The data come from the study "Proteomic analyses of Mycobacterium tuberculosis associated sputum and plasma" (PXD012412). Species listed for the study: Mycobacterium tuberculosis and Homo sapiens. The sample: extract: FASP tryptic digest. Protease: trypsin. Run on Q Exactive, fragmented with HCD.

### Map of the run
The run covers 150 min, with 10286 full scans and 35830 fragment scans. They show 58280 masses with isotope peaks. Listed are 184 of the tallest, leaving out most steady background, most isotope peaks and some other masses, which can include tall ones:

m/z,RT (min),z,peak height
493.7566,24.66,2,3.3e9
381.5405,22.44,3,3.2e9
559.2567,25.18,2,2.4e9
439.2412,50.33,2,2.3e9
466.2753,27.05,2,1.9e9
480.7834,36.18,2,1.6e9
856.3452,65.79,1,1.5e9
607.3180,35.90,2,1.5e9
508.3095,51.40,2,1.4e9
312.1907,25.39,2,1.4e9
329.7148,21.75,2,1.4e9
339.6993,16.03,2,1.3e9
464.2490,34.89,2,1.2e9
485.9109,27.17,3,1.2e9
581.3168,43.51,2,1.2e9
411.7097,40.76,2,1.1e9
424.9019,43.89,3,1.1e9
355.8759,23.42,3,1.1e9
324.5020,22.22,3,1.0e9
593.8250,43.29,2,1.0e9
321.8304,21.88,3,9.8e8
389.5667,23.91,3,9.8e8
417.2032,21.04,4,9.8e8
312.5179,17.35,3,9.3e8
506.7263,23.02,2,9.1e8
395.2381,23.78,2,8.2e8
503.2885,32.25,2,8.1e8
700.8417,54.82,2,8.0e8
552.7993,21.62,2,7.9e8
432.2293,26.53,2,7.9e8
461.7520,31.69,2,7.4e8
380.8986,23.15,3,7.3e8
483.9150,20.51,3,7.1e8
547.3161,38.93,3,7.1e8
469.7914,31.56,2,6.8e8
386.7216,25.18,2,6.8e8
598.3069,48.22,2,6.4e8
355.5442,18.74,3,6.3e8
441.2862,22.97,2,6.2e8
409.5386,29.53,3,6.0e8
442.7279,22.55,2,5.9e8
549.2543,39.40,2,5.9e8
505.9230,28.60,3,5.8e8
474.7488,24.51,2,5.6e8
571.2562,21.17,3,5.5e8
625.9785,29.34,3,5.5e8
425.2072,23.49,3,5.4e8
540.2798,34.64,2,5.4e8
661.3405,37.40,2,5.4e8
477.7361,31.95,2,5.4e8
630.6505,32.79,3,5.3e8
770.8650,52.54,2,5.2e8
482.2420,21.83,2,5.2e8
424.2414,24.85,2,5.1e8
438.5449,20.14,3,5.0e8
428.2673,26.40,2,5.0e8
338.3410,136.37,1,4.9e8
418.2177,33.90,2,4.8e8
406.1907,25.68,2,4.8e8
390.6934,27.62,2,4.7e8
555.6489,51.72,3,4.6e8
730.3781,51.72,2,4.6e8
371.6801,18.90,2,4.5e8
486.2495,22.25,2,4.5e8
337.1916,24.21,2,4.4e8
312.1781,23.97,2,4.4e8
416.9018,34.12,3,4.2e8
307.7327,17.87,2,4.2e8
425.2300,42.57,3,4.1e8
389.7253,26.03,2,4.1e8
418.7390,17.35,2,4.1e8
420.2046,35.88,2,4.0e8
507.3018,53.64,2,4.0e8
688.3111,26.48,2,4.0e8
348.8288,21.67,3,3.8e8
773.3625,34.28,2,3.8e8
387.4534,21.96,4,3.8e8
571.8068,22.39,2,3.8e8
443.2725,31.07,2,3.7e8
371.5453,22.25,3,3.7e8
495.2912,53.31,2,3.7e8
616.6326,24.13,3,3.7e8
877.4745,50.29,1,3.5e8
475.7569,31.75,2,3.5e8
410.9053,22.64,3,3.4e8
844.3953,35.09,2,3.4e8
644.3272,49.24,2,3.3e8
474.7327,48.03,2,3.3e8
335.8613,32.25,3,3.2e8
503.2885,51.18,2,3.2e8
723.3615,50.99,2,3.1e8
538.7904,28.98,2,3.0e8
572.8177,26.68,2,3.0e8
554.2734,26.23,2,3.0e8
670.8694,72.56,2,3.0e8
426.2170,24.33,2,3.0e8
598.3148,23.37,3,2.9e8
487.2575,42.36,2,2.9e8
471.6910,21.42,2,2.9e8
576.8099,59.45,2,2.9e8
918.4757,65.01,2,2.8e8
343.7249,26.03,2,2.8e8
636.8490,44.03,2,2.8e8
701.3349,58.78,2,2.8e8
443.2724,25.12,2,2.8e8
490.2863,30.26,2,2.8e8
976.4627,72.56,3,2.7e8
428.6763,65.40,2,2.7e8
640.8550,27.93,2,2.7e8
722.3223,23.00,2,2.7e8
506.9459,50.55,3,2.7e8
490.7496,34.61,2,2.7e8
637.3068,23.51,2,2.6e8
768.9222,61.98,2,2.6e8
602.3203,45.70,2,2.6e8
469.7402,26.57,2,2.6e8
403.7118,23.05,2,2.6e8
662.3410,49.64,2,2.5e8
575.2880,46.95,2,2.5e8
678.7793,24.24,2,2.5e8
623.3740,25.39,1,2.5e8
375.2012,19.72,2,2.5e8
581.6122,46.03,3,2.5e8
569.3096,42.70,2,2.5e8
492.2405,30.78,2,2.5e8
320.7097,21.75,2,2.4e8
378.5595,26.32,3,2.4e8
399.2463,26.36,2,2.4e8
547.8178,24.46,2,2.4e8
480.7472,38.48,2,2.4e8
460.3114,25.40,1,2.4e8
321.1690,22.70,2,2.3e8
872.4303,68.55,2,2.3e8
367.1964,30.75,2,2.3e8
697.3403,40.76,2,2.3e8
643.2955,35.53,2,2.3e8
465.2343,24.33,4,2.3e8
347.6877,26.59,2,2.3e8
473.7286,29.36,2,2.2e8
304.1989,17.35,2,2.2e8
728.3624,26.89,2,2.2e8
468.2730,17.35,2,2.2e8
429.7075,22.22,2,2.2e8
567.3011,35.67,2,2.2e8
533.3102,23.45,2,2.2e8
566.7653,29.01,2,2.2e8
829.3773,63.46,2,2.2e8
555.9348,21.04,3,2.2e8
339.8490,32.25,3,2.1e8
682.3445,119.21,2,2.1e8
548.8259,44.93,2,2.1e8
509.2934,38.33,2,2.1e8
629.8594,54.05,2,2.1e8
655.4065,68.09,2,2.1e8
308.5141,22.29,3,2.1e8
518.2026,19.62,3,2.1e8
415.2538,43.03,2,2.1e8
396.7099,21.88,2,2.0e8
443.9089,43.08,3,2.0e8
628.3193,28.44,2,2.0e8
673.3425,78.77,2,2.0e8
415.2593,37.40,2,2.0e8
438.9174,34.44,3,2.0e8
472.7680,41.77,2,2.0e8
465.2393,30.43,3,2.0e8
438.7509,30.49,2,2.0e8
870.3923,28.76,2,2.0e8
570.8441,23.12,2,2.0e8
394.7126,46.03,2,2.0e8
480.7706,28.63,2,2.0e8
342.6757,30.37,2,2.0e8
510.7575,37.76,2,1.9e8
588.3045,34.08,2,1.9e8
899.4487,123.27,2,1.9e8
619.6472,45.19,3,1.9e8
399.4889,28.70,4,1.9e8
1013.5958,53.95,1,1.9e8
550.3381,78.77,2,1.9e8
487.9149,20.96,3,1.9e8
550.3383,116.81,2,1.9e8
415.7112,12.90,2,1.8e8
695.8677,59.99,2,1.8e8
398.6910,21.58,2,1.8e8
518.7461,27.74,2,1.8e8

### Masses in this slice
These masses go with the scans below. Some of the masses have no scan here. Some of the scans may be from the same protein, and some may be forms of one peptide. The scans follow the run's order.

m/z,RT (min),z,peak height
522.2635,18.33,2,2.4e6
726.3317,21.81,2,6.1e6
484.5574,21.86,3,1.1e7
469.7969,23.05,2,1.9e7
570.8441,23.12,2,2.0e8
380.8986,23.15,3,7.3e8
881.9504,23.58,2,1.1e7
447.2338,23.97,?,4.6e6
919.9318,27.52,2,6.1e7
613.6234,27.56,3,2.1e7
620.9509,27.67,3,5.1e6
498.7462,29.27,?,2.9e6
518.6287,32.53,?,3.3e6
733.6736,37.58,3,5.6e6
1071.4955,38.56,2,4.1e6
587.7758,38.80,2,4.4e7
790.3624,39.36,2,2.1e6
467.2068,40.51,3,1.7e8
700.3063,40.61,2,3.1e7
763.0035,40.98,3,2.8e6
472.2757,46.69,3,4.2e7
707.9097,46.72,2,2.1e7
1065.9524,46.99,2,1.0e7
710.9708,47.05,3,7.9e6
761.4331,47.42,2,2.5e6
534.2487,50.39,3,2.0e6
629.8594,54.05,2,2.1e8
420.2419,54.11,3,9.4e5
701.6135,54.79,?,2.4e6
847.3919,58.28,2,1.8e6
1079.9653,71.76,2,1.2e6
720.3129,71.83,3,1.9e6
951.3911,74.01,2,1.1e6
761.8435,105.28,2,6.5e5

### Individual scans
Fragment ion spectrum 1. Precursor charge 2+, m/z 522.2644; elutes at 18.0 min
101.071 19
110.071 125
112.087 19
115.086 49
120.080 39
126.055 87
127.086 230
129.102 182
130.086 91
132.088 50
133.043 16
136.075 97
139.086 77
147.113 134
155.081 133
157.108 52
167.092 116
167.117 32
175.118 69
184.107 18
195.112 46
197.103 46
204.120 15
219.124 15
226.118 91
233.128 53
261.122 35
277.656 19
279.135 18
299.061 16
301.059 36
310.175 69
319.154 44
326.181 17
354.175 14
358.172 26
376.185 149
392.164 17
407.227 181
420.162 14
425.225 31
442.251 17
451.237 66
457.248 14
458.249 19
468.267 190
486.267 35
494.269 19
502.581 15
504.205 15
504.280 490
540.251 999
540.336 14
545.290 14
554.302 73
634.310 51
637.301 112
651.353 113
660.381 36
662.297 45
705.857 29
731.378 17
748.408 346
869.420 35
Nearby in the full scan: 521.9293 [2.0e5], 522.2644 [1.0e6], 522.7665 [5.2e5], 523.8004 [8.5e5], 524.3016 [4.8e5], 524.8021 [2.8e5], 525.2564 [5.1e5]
Matched peaks:
147.113 y1 +K
310.175 y2 +Y
407.227 y3 +P
504.280 y4 +P
425.225 b5
540.251 b6 +D
637.301 b7 +P
319.154 b7++
129.102 y1-H2O
130.086 y1-NH3
486.267 y4-H2O
358.172 y7-H2O++
197.103 b2-NH3
127.086 int. GP-CO
155.081 int. GP
167.117 int. PP-CO
195.112 int. PP
233.128 int. PY-CO
261.122 int. PY
112.087 immonium R-NH3
136.075 immonium Y
Sequence: RGPGGDPPYK - 99%
Source protein: Mucin-5B (MUC5B, Q9HC84)

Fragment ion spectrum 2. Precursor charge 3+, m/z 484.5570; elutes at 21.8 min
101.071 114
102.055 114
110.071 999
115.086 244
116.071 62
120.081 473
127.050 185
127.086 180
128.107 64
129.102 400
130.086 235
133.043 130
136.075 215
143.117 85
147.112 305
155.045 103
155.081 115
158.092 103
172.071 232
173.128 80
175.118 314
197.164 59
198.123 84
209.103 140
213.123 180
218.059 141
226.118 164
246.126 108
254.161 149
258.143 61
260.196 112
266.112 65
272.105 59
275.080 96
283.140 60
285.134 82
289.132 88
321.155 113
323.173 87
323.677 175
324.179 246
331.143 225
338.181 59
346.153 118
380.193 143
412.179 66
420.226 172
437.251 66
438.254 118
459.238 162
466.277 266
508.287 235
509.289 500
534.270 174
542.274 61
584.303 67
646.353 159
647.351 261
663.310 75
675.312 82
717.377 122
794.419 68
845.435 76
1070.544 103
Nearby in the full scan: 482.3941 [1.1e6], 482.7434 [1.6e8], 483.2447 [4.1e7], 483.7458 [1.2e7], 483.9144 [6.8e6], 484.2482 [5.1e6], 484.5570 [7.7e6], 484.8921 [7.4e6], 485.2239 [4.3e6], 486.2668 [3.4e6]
Matched peaks:
147.112 y1 +K
260.196 y2 +L
420.226 y3 +C(+57.02)
534.270 y4 +N
663.310 y5 +E
289.132 b2 +KC(+57.02)
346.153 b3 +G
459.238 b4 +L
675.312 b6 +TD
129.102 y1-H2O
130.086 y1-NH3
272.105 b2-NH3
542.274 b5-H2O
102.055 immonium E
133.043 immonium C(cam)
Sequence: KC(+57.02)GLTDNENC(+57.02)LK - 99%
Source protein: Mucin-5B (MUC5B, Q9HC84)

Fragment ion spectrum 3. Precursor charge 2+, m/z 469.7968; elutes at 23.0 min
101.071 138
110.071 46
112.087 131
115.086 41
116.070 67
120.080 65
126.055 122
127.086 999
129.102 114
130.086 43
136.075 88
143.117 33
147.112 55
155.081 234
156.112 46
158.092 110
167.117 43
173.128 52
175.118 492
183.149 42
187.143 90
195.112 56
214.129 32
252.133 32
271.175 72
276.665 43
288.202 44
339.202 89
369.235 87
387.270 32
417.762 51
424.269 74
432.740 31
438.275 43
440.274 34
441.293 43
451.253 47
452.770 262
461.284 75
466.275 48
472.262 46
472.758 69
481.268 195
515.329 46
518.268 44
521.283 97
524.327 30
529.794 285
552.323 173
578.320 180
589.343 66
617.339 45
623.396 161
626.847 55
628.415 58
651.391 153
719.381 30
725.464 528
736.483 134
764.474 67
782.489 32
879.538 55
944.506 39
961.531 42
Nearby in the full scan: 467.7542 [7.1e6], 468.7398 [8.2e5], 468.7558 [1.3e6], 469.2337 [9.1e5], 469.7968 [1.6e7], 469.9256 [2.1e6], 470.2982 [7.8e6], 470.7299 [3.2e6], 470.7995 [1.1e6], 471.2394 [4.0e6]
Matched peaks:
175.118 y1 +R
288.202 y2 +L
387.270 y3 +V
515.329 y4 +Q
628.415 y5 +L
725.464 y6 +P
214.129 b1 +(+57.02)-R
424.269 b3 +PL
552.323 b4 +Q
276.665 b4++
651.391 b5 +V
764.474 b6 +L
158.092 y1-NH3
271.175 y2-NH3
524.327 a4
623.396 a5
736.483 a6
461.284 precursor-NH3++
339.202 int. PLQ
101.071 immonium Q
112.087 immonium R-NH3
Sequence: (+57.02)-RPLQVLR - 80%
Source protein: Cystatin-S (CST4, P01036), if the peptide is right

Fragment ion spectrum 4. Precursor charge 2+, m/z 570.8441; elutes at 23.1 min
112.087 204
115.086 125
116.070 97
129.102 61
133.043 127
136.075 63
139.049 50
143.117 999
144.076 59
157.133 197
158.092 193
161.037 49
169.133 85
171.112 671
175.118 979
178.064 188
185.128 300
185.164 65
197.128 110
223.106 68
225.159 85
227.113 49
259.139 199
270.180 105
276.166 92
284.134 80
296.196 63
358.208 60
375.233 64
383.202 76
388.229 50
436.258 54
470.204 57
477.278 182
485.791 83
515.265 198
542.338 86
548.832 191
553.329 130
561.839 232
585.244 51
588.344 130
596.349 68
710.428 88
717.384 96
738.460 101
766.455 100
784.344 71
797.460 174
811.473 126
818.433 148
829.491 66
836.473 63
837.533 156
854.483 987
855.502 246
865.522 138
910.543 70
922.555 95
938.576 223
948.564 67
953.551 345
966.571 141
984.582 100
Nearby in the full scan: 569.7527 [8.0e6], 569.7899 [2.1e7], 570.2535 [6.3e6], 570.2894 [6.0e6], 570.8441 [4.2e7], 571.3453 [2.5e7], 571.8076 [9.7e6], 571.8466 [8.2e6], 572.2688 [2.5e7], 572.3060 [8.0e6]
Matched peaks:
175.118 y1 +R
276.166 y2 +T
375.233 y3 +V
436.258 y8++
485.791 y9++ +V
542.338 y10++ +L
171.112 b2 +GL
270.180 b3 +V
766.455 b8
865.522 b9 +V
966.571 b10 +T
158.092 y1-NH3
259.139 y2-NH3
358.208 y3-NH3
710.428 y6-NH3
797.460 y7-NH3
854.483 y8-NH3
953.551 y9-NH3
477.278 y9-NH3++
948.564 b10-H2O
143.117 a2
738.460 a8
837.533 a9
938.576 a10
561.839 precursor-H2O++
169.133 int. PV-CO
197.128 int. PV
296.196 int. PVV
112.087 immonium R-NH3
Sequence: GLVGSRPVVTR - 99%
Source protein: Mucin-5B (MUC5B, Q9HC84)
Likely also present: C(+57.02)C(+57.02)TESLVNR [z=2] - y3 388.229, y5 588.344, y6 717.384, y7 818.433

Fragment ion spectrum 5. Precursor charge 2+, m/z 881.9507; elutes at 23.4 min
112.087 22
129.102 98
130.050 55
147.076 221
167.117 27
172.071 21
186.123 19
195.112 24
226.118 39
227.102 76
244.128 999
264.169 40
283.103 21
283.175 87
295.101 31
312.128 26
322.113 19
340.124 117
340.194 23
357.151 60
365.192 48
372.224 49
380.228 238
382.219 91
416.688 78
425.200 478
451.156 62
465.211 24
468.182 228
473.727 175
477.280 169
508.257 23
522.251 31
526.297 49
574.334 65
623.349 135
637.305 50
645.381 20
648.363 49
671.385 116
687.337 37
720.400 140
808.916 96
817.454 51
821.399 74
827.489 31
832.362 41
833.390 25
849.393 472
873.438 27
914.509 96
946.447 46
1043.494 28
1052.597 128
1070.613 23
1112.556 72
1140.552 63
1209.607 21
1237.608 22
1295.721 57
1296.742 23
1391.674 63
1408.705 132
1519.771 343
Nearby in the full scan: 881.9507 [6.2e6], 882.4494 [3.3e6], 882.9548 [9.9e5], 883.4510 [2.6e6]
Matched peaks:
1408.705 y13
637.305 b12++
129.102 y1-H2O
1391.674 y13-NH3
873.438 precursor-NH3++
Sequence: KQ(+0.98)PPPPESGPEQSKQK - 35%
Source protein: Histone-lysine N-methyltransferase 2A (KMT2A, Q03164), if the peptide is right

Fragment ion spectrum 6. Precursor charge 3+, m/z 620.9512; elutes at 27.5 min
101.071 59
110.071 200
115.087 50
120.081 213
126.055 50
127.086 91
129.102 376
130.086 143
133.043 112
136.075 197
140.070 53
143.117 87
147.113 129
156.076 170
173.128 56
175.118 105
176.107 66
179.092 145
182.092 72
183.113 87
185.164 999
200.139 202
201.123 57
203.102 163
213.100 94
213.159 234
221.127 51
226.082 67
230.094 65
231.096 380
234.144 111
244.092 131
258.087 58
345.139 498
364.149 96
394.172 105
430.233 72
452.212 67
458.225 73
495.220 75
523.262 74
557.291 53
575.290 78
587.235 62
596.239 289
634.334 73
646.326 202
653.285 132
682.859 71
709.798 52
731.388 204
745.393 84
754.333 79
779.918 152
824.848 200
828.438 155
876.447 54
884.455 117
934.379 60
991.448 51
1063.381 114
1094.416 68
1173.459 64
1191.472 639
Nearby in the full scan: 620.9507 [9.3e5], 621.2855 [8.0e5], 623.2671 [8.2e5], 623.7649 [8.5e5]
Matched peaks: -
Sequence: not identified

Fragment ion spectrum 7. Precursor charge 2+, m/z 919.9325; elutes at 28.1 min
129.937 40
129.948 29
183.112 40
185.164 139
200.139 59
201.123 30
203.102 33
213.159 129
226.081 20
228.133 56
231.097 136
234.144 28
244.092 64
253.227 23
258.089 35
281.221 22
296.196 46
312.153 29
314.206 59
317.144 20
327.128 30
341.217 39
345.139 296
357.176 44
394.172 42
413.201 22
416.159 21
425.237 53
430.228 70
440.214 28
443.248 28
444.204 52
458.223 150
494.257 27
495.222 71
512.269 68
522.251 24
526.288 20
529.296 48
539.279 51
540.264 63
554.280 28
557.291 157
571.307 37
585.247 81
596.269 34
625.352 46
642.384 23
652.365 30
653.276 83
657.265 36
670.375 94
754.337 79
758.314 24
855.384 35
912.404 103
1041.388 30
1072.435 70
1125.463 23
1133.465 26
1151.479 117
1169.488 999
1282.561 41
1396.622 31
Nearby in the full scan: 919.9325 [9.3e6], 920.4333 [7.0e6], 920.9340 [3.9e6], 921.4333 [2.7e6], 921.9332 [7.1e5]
Matched peaks:
234.144 y2 +SK
394.172 y3 +C(+57.02)
495.222 y4 +T
596.269 y5 +T
754.337 y7 +TG
855.384 y8 +T
912.404 y9 +G
1072.435 y10 +C(+57.02)
1169.488 y11 +P
585.247 y11++
1282.561 y12 +I
1396.622 y13 +N
213.159 b2 +IV
314.206 b3 +T
443.248 b4 +E
557.291 b5 +N
670.375 b6 +I
1151.479 y11-H2O
296.196 b3-H2O
425.237 b4-H2O
539.279 b5-H2O
540.264 b5-NH3
652.365 b6-H2O
185.164 a2
529.296 a5
183.112 int. VT-H2O
200.139 int. NI-CO
201.123 int. VT
203.102 int. TT
226.081 int. EN-H2O
228.133 int. NI
231.097 int. TE
244.092 int. EN
258.089 int. PC(+57.02)
317.144 int. GTTG
327.128 int. TEN-H2O
345.139 int. TEN
357.176 int. ENI
416.159 int. PC(+57.02)GT
444.204 int. VTEN
458.223 int. TENI
Sequence: IVTENIPC(+57.02)GTTGTTC(+57.02)SK - 99%
Source protein: Mucin-5B (MUC5B, Q9HC84)

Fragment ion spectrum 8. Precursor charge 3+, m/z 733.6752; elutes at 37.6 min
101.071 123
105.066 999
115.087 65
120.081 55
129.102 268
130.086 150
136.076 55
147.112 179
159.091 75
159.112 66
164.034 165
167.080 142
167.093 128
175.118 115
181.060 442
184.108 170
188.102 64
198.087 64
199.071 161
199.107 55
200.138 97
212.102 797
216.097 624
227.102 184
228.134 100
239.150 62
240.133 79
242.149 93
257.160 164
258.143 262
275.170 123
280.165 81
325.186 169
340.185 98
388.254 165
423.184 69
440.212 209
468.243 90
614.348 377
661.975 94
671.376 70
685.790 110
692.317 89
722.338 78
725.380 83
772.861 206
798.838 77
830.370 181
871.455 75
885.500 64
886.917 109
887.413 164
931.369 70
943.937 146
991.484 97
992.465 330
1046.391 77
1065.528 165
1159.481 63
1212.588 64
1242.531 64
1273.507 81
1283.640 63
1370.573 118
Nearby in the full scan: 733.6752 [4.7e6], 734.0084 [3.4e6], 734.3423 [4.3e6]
Matched peaks:
147.112 y1 +K
275.170 y2 +Q
388.254 y3 +L
614.348 y5 +PE
871.455 y7 +EQ
1065.528 y8 +H(+57.02)
1212.588 y9 +F
1283.640 y10 +A
722.338 y11++ +C(+57.02)
772.861 y12++ +T
830.370 y13++ +D
886.917 y14++ +L
943.937 y15++ +N
992.465 y16++ +P
661.975 y16+++
216.097 b2 +SQ
129.102 y1-H2O
130.086 y1-NH3
257.160 y2-H2O
258.143 y2-NH3
725.380 y6-NH3
198.087 b2-H2O
199.071 b2-NH3
188.102 a2
325.186 int. PNL
340.185 int. PEL
440.212 int. PNLD
468.243 int. QPEL
101.071 immonium Q
120.081 immonium F
887.413 y14++ isotope
Sequence: SQPNLDTC(+57.02)AFH(+57.02)EQPELQK - 90%
Source protein: Cystatin-S (CST4, P01036) (or a close relative)

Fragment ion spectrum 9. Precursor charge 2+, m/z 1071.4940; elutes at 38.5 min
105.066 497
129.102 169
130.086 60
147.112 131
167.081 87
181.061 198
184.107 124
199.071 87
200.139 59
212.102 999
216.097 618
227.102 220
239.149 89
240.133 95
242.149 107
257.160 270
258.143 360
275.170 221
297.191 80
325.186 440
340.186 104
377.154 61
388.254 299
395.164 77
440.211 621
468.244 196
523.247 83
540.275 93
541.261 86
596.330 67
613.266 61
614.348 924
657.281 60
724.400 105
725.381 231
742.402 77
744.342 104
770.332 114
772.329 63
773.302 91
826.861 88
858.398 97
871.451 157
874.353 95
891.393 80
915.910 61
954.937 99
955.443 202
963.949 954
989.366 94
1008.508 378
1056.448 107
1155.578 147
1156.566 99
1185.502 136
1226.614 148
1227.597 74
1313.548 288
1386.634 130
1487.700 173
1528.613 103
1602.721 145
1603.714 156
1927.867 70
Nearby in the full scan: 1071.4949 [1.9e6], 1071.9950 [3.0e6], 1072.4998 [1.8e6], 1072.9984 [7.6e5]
Against scan 8, this peptide measures about 57.03 Da lighter. Shared peaks include that scan's b2, y1, y2, y3, y5 and y7. Moved by the same mass, divided by the ion's charge: scan 8's y8 to 1008.508, y9 to 1155.578, y10 to 1226.614, y12++ to 744.342, y14++ to 858.398.
Matched peaks:
147.112 y1 +K
275.170 y2 +Q
388.254 y3 +L
614.348 y5 +PE
742.402 y6 +Q
871.451 y7 +E
1008.508 y8 +H
1155.578 y9 +F
1226.614 y10 +A
1386.634 y11 +C(+57.02)
1487.700 y12 +T
744.342 y12++
1602.721 y13 +D
858.398 y14++ +L
963.949 y16++ +PN
216.097 b2 +SQ
540.275 b5 +PNL
129.102 y1-H2O
130.086 y1-NH3
257.160 y2-H2O
258.143 y2-NH3
596.330 y5-H2O
724.400 y6-H2O
725.381 y6-NH3
954.937 y16-H2O++
955.443 y16-NH3++
199.071 b2-NH3
523.247 b5-NH3
184.107 int. PN-CO
212.102 int. PN
227.102 int. PE
242.149 int. LQ
325.186 int. PNL
340.186 int. PEL
377.154 int. HEQ-H2O
395.164 int. HEQ
440.211 int. PNLD
468.244 int. QPEL
541.261 int. PNLDT
1603.714 y13 isotope
Sequence: SQPNLDTC(+57.02)AFHEQPELQK - 99%
Source protein: Cystatin-S (CST4, P01036) (or a close relative)

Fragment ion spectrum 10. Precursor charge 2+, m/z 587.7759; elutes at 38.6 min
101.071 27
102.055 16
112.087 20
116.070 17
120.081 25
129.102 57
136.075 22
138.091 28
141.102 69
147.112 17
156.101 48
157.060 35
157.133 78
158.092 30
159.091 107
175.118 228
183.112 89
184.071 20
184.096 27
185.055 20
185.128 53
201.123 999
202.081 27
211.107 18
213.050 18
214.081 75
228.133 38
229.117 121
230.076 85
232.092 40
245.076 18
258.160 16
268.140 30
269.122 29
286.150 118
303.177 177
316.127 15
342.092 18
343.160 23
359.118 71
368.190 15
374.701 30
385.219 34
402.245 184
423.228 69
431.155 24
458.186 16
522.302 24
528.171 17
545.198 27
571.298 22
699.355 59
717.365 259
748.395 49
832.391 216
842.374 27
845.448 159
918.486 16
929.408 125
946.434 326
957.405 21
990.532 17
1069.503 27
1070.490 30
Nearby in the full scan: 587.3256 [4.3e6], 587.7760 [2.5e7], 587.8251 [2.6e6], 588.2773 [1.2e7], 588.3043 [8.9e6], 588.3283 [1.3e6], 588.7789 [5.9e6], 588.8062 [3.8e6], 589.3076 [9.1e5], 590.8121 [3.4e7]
Matched peaks:
175.118 y1 +R
303.177 y2 +Q
402.245 y3 +V
717.365 y5 +EW
832.391 y6 +D
946.434 y7 +N
229.117 b2 +DL
343.160 b3 +N
458.186 b4 +D
158.092 y1-NH3
286.150 y2-NH3
385.219 y3-NH3
571.298 y4-NH3
699.355 y5-H2O
929.408 y7-NH3
211.107 b2-H2O
201.123 a2
202.081 int. ND-CO
228.133 int. LN
230.076 int. ND
245.076 int. DE
316.127 int. EW
359.118 int. NDE
431.155 int. DEW
545.198 int. NDEW
101.071 immonium Q
102.055 immonium E
112.087 immonium R-NH3
159.091 immonium W
Sequence: DLNDEWVQR - 99%
Source protein: Cystatin-S (CST4, P01036) (or a close relative)

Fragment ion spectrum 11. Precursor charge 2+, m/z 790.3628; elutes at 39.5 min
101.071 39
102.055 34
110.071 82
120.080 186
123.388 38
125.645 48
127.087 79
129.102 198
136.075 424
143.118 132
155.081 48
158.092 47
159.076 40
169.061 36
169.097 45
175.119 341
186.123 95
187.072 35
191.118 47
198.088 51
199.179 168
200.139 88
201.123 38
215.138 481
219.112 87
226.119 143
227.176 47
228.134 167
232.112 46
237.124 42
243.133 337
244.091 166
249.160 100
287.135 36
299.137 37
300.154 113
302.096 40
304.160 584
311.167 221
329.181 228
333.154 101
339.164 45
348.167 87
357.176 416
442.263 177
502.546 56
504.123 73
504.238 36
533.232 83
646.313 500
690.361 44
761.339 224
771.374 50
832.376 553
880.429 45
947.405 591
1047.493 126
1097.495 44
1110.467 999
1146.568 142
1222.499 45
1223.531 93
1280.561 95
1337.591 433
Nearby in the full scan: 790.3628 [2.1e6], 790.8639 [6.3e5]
Matched peaks:
175.119 y1 +R
304.160 y2 +E
533.232 y4 +ND
646.313 y5 +L
761.339 y6 +D
832.376 y7 +A
947.405 y8 +D
1110.467 y9 +Y
1280.561 y11 +GI
1337.591 y12 +G
243.133 b2 +IE
300.154 b3 +G
357.176 b4 +G
1047.493 b10
158.092 y1-NH3
287.135 y2-NH3
339.164 b4-H2O
215.138 a2
329.181 a4
159.076 int. EG-CO
169.061 int. EG-H2O
187.072 int. EG
200.139 int. LN-CO
228.134 int. LN
244.091 int. EGG
302.096 int. DAD
102.055 immonium E
136.075 immonium Y
Sequence: IEGGIYDADLNDER - 99%
Source protein: Cystatin-SA (CST2, P09228)

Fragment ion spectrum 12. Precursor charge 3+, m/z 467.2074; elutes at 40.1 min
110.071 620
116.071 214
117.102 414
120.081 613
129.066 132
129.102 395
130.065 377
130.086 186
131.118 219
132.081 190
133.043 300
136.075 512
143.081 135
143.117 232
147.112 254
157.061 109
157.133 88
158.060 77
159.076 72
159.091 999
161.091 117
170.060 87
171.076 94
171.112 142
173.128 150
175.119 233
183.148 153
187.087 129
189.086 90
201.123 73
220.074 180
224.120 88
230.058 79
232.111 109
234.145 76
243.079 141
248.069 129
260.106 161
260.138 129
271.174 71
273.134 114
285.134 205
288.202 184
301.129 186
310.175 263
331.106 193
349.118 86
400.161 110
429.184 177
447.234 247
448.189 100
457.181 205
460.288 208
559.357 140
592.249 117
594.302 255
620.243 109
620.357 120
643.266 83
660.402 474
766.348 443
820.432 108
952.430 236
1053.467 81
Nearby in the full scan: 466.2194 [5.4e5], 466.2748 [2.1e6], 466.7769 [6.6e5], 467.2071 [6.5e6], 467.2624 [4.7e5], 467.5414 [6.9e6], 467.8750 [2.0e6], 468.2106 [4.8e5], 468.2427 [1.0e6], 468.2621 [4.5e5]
Matched peaks:
147.112 y1 +K
310.175 y2 +Y
447.234 y3 +H
224.120 y3++
594.302 y4 +F
766.348 y6 +GD
952.430 y7 +W
1053.467 y8 +T
260.106 b2 +VC(+57.02)
448.189 b4 +ST
129.102 y1-H2O
130.086 y1-NH3
232.111 a2
331.106 int. C(+57.02)ST-H2O
349.118 int. C(+57.02)ST
400.161 int. DFH
457.181 int. GDFH
110.071 immonium H
120.081 immonium F
133.043 immonium C(cam)
136.075 immonium Y
159.091 immonium W
Sequence: VC(+57.02)STWGDFHYK - 99%
Source protein: Mucin-5B (MUC5B, Q9HC84)

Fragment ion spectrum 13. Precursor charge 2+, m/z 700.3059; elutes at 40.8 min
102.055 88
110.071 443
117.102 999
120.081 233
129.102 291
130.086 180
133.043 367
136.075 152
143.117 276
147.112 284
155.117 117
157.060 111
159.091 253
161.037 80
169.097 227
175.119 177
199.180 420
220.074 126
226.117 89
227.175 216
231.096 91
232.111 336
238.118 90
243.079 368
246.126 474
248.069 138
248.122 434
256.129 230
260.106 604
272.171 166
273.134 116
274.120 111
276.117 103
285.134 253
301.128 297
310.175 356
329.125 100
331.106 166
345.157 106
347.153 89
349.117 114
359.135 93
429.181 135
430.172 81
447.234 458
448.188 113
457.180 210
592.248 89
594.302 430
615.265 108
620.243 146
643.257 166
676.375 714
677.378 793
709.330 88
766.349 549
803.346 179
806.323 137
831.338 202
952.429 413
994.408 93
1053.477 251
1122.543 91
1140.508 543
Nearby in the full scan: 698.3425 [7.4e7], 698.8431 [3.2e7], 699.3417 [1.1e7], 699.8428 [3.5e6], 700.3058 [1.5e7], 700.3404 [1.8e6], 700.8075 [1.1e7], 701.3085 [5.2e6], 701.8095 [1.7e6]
The same neutral mass as scan 12, at another charge. The peaks in common include scan 12's b4, y1, y2, y3, y4, y6, y7 and y8.
Matched peaks:
147.112 y1 +K
310.175 y2 +Y
447.234 y3 +H
594.302 y4 +F
709.330 y5 +D
766.349 y6 +G
952.429 y7 +W
1053.477 y8 +T
1140.508 y9 +S
260.106 b2 +VC(+57.02)
448.188 b4 +ST
129.102 y1-H2O
130.086 y1-NH3
329.125 b3-H2O
430.172 b4-H2O
232.111 a2
331.106 int. C(+57.02)ST-H2O
345.157 int. TWG
349.117 int. C(+57.02)ST
359.135 int. WGD
457.180 int. GDFH
110.071 immonium H
120.081 immonium F
133.043 immonium C(cam)
136.075 immonium Y
159.091 immonium W
Sequence: VC(+57.02)STWGDFHYK - 99%
Source protein: Mucin-5B (MUC5B, Q9HC84)

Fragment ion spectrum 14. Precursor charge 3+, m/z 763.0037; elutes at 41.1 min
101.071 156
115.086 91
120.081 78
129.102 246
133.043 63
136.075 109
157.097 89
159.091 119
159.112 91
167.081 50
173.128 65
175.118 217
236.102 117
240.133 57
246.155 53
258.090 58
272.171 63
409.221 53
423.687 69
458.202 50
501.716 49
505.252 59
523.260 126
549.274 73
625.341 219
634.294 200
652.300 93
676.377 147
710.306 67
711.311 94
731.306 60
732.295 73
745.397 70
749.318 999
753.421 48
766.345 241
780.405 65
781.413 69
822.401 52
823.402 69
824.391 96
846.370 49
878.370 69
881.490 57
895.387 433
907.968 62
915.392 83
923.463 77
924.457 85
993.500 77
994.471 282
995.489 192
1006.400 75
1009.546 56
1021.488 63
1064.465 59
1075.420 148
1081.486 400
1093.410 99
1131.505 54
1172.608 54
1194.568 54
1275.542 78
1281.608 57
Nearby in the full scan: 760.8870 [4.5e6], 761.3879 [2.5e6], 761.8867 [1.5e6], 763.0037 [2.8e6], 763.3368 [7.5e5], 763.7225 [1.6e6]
Matched peaks:
175.118 y1 +R
246.155 y2 +A
409.221 y3 +Y
523.260 y4 +N
652.300 y5 +E
766.345 y6 +N
895.387 y7 +E
1081.486 y9 +SV
1194.568 y10 +L
1281.608 y11 +S
505.252 b4
634.294 b5 +E
749.318 b6 +D
846.370 b7 +P
423.687 b7++
1006.400 b8 +C(+57.02)
878.370 y7-NH3
1064.465 y9-NH3
731.306 b6-H2O
732.295 b6-NH3
1075.420 b9-H2O
1275.542 b11-H2O
258.090 int. PC(+57.02)
458.202 int. PC(+57.02)SL
120.081 immonium F
133.043 immonium C(cam)
136.075 immonium Y
Sequence: RNSFEDPC(+57.02)SLSVENENYAR - 99%
Source protein: Mucin-5B (MUC5B, Q9HC84)

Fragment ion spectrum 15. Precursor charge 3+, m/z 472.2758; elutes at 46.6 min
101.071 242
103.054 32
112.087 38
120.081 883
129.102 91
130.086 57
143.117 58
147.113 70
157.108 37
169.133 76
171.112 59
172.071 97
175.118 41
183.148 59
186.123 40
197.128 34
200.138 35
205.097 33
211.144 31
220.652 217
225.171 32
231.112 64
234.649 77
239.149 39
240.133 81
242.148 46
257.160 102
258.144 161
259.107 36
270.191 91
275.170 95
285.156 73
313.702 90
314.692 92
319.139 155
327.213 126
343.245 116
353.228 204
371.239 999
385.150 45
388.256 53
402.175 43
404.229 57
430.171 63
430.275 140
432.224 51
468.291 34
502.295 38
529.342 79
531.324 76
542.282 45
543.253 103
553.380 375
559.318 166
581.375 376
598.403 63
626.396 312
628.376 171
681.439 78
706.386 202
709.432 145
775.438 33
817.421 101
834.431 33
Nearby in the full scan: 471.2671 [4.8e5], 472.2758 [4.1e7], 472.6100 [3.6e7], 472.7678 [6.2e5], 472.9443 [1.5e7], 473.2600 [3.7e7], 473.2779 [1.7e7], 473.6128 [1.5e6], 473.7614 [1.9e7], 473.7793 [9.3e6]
Matched peaks:
147.113 y1 +K
275.170 y2 +Q
388.256 y3 +L
502.295 y4 +N
559.318 y5 +G
706.386 y6 +F
270.191 b2 +RL
371.239 b3 +T
186.123 b3++
468.291 b4 +P
234.649 b4++
581.375 b5 +L
709.432 b6 +Q
129.102 y1-H2O
130.086 y1-NH3
257.160 y2-H2O
258.144 y2-NH3
817.421 y7-NH3
353.228 b3-H2O
343.245 a3
553.380 a5
681.439 a6
172.071 int. GN
183.148 int. PL-CO
205.097 int. FG
211.144 int. PL
242.148 int. LQ
285.156 int. GNL
319.139 int. FGN
432.224 int. FGNL
101.071 immonium Q
112.087 immonium R-NH3
120.081 immonium F
Sequence: RLTPLQFGNLQK - 99%
Source protein: Mucin-5B (MUC5B, Q9HC84)

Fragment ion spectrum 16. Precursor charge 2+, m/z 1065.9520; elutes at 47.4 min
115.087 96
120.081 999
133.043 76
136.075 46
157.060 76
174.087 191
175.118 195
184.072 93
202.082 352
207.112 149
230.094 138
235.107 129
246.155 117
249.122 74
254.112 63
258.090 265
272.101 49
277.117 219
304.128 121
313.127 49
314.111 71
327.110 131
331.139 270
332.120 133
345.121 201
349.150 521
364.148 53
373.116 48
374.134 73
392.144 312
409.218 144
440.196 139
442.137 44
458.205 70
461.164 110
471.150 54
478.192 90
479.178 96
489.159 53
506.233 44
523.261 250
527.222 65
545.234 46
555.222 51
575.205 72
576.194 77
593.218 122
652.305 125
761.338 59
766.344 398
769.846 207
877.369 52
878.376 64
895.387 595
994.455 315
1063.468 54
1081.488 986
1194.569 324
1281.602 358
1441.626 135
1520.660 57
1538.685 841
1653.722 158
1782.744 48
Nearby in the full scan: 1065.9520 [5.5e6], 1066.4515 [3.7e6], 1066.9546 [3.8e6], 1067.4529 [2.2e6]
Against scan 14, the neutral mass is about 156.10 Da lighter. The peaks in common include that scan's y3, y4, y5, y6, y7, y9, y10 and y11. Shifted by that mass: scan 14's b4 to 349.150 (b3 here), b5 to 478.192 (b4 here), b6 to 593.218 (b5 here).
Matched peaks:
175.118 y1 +R
246.155 y2 +A
409.218 y3 +Y
523.261 y4 +N
652.305 y5 +E
766.344 y6 +N
895.387 y7 +E
994.455 y8 +V
1081.488 y9 +S
1194.569 y10 +L
1281.602 y11 +S
1441.626 y12 +C(+57.02)
1538.685 y13 +P
769.846 y13++
1653.722 y14 +D
1782.744 y15 +E
202.082 b2 +NS
349.150 b3 +F
478.192 b4 +E
593.218 b5 +D
506.233 y4-NH3
877.369 y7-H2O
1063.468 y9-H2O
761.338 y13-NH3++
184.072 b2-H2O
331.139 b3-H2O
332.120 b3-NH3
461.164 b4-NH3
575.205 b5-H2O
576.194 b5-NH3
174.087 a2
207.112 int. SF-CO
230.094 int. PC(+57.02)-CO
235.107 int. SF
249.122 int. FE-CO
258.090 int. PC(+57.02)
277.117 int. FE
327.110 int. PC(+57.02)S-H2O
345.121 int. PC(+57.02)S
364.148 int. SFE
373.116 int. DPC(+57.02)
374.134 int. FED-H2O
392.144 int. FED
458.205 int. PC(+57.02)SL
479.178 int. SFED
545.234 int. PC(+57.02)SLS
120.081 immonium F
133.043 immonium C(cam)
136.075 immonium Y
Sequence: NSFEDPC(+57.02)SLSVENENYAR - 99%
Source protein: Mucin-5B (MUC5B, Q9HC84)

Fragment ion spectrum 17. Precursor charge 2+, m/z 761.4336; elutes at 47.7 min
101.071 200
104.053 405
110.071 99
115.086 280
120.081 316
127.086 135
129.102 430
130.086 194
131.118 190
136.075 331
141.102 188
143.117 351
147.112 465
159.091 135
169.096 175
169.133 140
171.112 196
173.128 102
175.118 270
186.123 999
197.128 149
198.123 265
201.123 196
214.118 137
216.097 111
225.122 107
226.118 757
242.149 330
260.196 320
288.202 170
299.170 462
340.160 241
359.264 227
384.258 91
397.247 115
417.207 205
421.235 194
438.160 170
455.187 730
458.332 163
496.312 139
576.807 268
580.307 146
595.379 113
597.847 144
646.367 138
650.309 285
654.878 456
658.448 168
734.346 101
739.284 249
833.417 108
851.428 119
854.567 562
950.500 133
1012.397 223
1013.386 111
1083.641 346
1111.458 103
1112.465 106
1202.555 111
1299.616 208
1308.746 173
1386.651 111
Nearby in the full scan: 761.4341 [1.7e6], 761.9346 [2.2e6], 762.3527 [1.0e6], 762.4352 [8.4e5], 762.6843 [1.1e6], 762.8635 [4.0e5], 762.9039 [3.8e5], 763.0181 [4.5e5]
Matched peaks:
147.112 y1 +K
260.196 y2 +L
359.264 y3 +V
458.332 y4 +V
658.448 y6 +TV
854.567 y8 +PV
1083.641 y10 +ND
1308.746 y12 +PQ
654.878 y12++
214.118 b2 +NV
129.102 y1-H2O
130.086 y1-NH3
646.367 y12-NH3++
186.123 a2
340.160 int. PQN
397.247 int. PVTV
455.187 int. PQND
496.312 int. PVTVV
595.379 int. PVTVVV
101.071 immonium Q
Sequence: NVPQNDPVTVVVLK - 99%
Source protein: Myeloid cell nuclear differentiation antigen (MNDA, P41218)

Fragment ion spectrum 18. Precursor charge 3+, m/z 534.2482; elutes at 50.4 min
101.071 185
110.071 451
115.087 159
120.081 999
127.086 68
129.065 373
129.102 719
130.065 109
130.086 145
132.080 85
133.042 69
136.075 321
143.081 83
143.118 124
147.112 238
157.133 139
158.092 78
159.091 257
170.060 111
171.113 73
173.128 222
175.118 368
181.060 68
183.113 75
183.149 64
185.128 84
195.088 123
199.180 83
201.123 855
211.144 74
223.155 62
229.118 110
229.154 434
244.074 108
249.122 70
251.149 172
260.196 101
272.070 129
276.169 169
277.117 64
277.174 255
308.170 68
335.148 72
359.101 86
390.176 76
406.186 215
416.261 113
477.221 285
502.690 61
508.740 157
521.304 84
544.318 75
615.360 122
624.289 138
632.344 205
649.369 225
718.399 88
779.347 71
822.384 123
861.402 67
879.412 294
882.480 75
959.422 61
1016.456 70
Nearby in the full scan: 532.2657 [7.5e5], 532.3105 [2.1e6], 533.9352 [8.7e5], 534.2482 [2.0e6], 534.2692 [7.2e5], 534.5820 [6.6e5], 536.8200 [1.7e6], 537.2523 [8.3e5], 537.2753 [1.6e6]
Matched peaks:
175.118 y1 +R
335.148 y2 +C(+57.02)
406.186 y3 +A
477.221 y4 +A
624.289 y5 +F
822.384 y7 +PT
879.412 y8 +G
1016.456 y9 +H
508.740 y9++
272.070 b2 +(-17.03)-QC(+57.02)
359.101 b3 +S
779.347 b7
390.176 b7++
158.092 y1-NH3
861.402 y8-H2O
959.422 b9-H2O
244.074 a2
308.170 int. LHG
101.071 immonium Q
110.071 immonium H
120.081 immonium F
133.042 immonium C(cam)
Sequence: (-17.03)-QC(+57.02)SILHGPTFAAC(+57.02)R - 99%
Source protein: Mucin-5B (MUC5B, Q9HC84)

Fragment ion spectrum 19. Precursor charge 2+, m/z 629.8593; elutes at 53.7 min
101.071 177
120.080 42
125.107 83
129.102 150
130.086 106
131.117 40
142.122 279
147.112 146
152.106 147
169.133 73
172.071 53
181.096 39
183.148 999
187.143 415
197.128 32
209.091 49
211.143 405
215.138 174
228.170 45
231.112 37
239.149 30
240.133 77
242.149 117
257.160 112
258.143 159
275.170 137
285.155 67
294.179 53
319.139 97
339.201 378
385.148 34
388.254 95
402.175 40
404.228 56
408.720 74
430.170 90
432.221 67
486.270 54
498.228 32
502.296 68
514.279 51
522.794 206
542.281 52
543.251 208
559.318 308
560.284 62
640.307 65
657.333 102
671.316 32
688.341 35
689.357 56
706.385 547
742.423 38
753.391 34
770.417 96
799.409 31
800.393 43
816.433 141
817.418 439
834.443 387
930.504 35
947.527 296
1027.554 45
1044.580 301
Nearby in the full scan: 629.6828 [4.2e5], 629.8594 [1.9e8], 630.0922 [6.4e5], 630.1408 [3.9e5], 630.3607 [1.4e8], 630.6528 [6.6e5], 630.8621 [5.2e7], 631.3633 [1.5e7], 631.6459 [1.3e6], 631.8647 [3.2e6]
Compared with scan 15, this peptide measures about 156.10 Da lighter. Shared peaks include that scan's y1, y2, y3, y4, y5 and y6. Shifted by that mass: that scan's b3 to 215.138 (b2 here).
Matched peaks:
147.112 y1 +K
275.170 y2 +Q
388.254 y3 +L
502.296 y4 +N
559.318 y5 +G
706.385 y6 +F
834.443 y7 +Q
947.527 y8 +L
1044.580 y9 +P
522.794 y9++
215.138 b2 +LT
129.102 y1-H2O
130.086 y1-NH3
257.160 y2-H2O
258.143 y2-NH3
689.357 y6-NH3
817.418 y7-NH3
930.504 y8-NH3
1027.554 y9-NH3
514.279 y9-NH3++
197.128 b2-H2O
294.179 b3-H2O
187.143 a2
172.071 int. GN
183.148 int. PL-CO
211.143 int. PL
242.149 int. LQ
285.155 int. GNL
319.139 int. FGN
339.201 int. PLQ
432.221 int. FGNL
486.270 int. PLQF
657.333 int. PLQFGN
101.071 immonium Q
120.080 immonium F
Sequence: LTPLQFGNLQK - 99%
Source protein: Mucin-5B (MUC5B, Q9HC84)

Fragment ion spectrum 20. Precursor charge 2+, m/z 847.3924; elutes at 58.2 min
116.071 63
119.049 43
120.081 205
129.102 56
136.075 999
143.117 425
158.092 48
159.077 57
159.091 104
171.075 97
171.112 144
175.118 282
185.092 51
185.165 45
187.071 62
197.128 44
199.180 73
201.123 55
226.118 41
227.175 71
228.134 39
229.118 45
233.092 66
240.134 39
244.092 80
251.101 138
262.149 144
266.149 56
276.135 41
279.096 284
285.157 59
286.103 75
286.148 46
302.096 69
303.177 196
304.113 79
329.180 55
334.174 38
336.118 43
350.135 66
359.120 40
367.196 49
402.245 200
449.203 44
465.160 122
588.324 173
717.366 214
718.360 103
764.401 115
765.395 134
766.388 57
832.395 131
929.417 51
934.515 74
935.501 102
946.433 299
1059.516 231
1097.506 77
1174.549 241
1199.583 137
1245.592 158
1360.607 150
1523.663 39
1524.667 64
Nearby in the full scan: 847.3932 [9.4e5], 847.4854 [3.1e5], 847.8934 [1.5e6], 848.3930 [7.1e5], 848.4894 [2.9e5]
Against scan 10, this peptide measures about 519.23 Da heavier. Recurring here: scan 10's y1, y2, y3, y5, y6 and y7.
Matched peaks:
175.118 y1 +R
303.177 y2 +Q
402.245 y3 +V
588.324 y4 +W
717.366 y5 +E
832.395 y6 +D
946.433 y7 +N
1059.516 y8 +L
1174.549 y9 +D
1245.592 y10 +A
1360.607 y11 +D
1523.663 y12 +Y
171.112 b2 +GI
334.174 b3 +Y
449.203 b4 +D
158.092 y1-NH3
286.148 y2-NH3
929.417 y7-NH3
143.117 a2
159.077 int. DA-CO
187.071 int. DA
201.123 int. DL-CO
228.134 int. LN
229.118 int. DL
251.101 int. YD-CO
279.096 int. YD
302.096 int. DAD
350.135 int. YDA
359.120 int. NDE
465.160 int. YDAD
136.075 immonium Y
159.091 immonium W
1524.667 y12 isotope
Sequence: GIYDADLNDEWVQR - 99%
Source protein: Cystatin-S (CST4, P01036)

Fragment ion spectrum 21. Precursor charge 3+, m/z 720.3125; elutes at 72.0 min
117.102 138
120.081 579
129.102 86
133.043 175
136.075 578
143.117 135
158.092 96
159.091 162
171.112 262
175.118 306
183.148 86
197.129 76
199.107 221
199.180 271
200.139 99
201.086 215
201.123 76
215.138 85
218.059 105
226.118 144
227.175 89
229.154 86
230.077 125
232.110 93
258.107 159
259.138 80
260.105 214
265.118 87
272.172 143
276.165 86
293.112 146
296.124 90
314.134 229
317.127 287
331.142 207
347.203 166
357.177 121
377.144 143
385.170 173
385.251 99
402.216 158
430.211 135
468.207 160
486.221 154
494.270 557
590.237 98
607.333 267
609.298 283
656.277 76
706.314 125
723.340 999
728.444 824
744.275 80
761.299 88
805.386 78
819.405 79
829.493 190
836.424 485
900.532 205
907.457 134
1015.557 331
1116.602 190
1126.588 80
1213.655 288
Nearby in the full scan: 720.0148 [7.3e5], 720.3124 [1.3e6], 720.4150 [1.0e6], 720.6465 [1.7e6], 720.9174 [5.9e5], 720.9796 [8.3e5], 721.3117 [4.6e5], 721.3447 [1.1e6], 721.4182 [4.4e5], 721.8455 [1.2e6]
Matched peaks:
175.118 y1 +R
276.165 y2 +T
347.203 y3 +A
494.270 y4 +F
609.298 y5 +D
723.340 y6 +N
836.424 y7 +I
907.457 y8 +A
260.105 b2 +VC(+57.02)
317.127 b3 +G
430.211 b4 +L
590.237 b5 +C(+57.02)
761.299 b7 +GN
158.092 y1-NH3
259.138 y2-NH3
706.314 y6-NH3
744.275 b7-NH3
232.110 a2
402.216 a4
331.142 int. C(+57.02)GL
377.144 int. NFD
120.081 immonium F
133.043 immonium C(cam)
Sequence: VC(+57.02)GLC(+57.02)GNFDDNAINDFATR - 99%
Source protein: Mucin-5B (MUC5B, Q9HC84)

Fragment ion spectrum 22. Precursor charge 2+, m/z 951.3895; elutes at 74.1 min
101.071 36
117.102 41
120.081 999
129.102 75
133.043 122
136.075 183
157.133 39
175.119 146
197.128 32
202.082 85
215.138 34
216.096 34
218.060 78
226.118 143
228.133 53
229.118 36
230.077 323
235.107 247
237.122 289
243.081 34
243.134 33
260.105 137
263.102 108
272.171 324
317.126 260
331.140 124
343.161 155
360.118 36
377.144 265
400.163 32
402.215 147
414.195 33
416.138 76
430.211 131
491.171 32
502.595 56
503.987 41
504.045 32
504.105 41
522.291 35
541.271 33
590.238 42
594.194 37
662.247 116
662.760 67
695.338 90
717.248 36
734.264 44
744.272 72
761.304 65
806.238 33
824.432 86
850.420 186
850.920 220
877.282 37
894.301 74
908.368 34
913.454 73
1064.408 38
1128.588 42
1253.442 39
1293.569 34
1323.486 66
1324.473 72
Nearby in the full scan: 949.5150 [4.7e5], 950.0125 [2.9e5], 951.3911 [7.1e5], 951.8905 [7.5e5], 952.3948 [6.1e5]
Compared with scan 21, this peptide measures about 257.15 Da lighter. The peaks in common include that scan's b2, b3, b4, b5 and b7. Shifted by that mass: that scan's y4 to 237.122 (y2 here).
Matched peaks:
237.122 y2 +FA
260.105 b2 +VC(+57.02)
317.126 b3 +G
430.211 b4 +L
590.238 b5 +C(+57.02)
761.304 b7 +GN
908.368 b8 +F
744.272 b7-NH3
402.215 a4
331.140 int. C(+57.02)GL
343.161 int. IND
377.144 int. NFD
414.195 int. DNAI
416.138 int. DDNA
491.171 int. C(+57.02)GLC(+57.02)
120.081 immonium F
133.043 immonium C(cam)
Sequence: VC(+57.02)GLC(+57.02)GNFDDNAINDFA - 99%
Source protein: Mucin-5B (MUC5B, Q9HC84)

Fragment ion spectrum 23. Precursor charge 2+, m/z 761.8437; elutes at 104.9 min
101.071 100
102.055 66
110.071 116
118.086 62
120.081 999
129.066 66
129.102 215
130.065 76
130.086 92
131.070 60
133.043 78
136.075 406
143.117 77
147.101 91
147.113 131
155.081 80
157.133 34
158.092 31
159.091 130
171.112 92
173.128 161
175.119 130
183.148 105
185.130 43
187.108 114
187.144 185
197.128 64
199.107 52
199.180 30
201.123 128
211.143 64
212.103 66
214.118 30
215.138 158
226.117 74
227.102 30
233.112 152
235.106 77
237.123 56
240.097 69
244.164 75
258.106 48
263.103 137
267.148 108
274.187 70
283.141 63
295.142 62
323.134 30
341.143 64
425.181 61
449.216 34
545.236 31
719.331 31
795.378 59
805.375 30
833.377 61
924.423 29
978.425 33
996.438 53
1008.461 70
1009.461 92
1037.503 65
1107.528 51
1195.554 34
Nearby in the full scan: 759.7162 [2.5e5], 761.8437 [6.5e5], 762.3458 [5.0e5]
Matched peaks:
118.086 y1 +V
233.112 y2 +D
258.106 b2 +EQ
719.331 b7
833.377 b8 +N
996.438 b9 +Y
240.097 b2-H2O
341.143 b3-H2O
545.236 b5-H2O
978.425 b9-H2O
102.055 a1
805.375 a8
214.118 int. GGV
425.181 int. NYF
101.071 immonium Q
120.081 immonium F
136.075 immonium Y
Sequence: EQTFGGVNYFFDV - 90%
Source protein: Cystatin-S (CST4, P01036)

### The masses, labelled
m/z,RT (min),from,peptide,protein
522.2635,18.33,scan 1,RGPGGDPPYK,MUC5B
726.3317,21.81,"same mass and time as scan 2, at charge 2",KC(+57.02)GLTDNENC(+57.02)LK,MUC5B
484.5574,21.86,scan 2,KC(+57.02)GLTDNENC(+57.02)LK,MUC5B
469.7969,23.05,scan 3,(+57.02)-RPLQVLR (uncertain),"CST4, if the peptide is right"
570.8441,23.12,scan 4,GLVGSRPVVTR,MUC5B
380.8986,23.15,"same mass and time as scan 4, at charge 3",GLVGSRPVVTR,MUC5B
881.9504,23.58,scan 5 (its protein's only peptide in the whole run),KQ(+0.98)PPPPESGPEQSKQK (only a guess),"KMT2A, if the peptide is right (rests on one peptide)"
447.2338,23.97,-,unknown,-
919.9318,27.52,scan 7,IVTENIPC(+57.02)GTTGTTC(+57.02)SK,MUC5B
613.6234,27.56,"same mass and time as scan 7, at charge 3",IVTENIPC(+57.02)GTTGTTC(+57.02)SK,MUC5B
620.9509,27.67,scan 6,unknown,-
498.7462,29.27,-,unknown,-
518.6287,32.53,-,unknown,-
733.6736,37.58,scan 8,SQPNLDTC(+57.02)AFH(+57.02)EQPELQK,CST4 (or a close relative)
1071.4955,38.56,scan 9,SQPNLDTC(+57.02)AFHEQPELQK,CST4 (or a close relative)
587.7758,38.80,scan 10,DLNDEWVQR,CST4 (or a close relative)
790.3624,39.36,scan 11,IEGGIYDADLNDER,CST2
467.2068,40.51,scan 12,VC(+57.02)STWGDFHYK,MUC5B
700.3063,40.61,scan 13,VC(+57.02)STWGDFHYK,MUC5B
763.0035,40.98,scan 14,RNSFEDPC(+57.02)SLSVENENYAR,MUC5B
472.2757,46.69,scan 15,RLTPLQFGNLQK,MUC5B
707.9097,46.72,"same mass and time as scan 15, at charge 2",RLTPLQFGNLQK,MUC5B
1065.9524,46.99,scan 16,NSFEDPC(+57.02)SLSVENENYAR,MUC5B
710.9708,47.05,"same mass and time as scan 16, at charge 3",NSFEDPC(+57.02)SLSVENENYAR,MUC5B
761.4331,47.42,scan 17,NVPQNDPVTVVVLK,MNDA
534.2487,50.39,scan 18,(-17.03)-QC(+57.02)SILHGPTFAAC(+57.02)R,MUC5B
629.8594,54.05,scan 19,LTPLQFGNLQK,MUC5B
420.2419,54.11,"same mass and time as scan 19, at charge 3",LTPLQFGNLQK,MUC5B
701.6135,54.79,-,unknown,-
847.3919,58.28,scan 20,GIYDADLNDEWVQR,CST4
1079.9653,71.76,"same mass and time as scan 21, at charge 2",VC(+57.02)GLC(+57.02)GNFDDNAINDFATR,MUC5B
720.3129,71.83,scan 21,VC(+57.02)GLC(+57.02)GNFDDNAINDFATR,MUC5B
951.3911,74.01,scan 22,VC(+57.02)GLC(+57.02)GNFDDNAINDFA,MUC5B
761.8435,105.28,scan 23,EQTFGGVNYFFDV,CST4

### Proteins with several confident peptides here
- Scans 1, 2, 4, 7, 12, 13, 14, 15, 16, 18, 19, 21 and 22: 12 peptides of Mucin-5B (MUC5B, Q9HC84). These scans cover residues 76-86, 121-131, 225-236, 468-479, 601-619, 937-953, 976-985, 1022-1040 and 1084-1097 of its 5762 residues.
- Scans 8, 9, 10, 20 and 23: 4 peptides of Cystatin-S (CST4, P01036). These scans cover residues 33-46, 75-87 and 97-114 of its 141 residues. 2 of the peptides could also come from a close relative. Scan 3 may belong here too.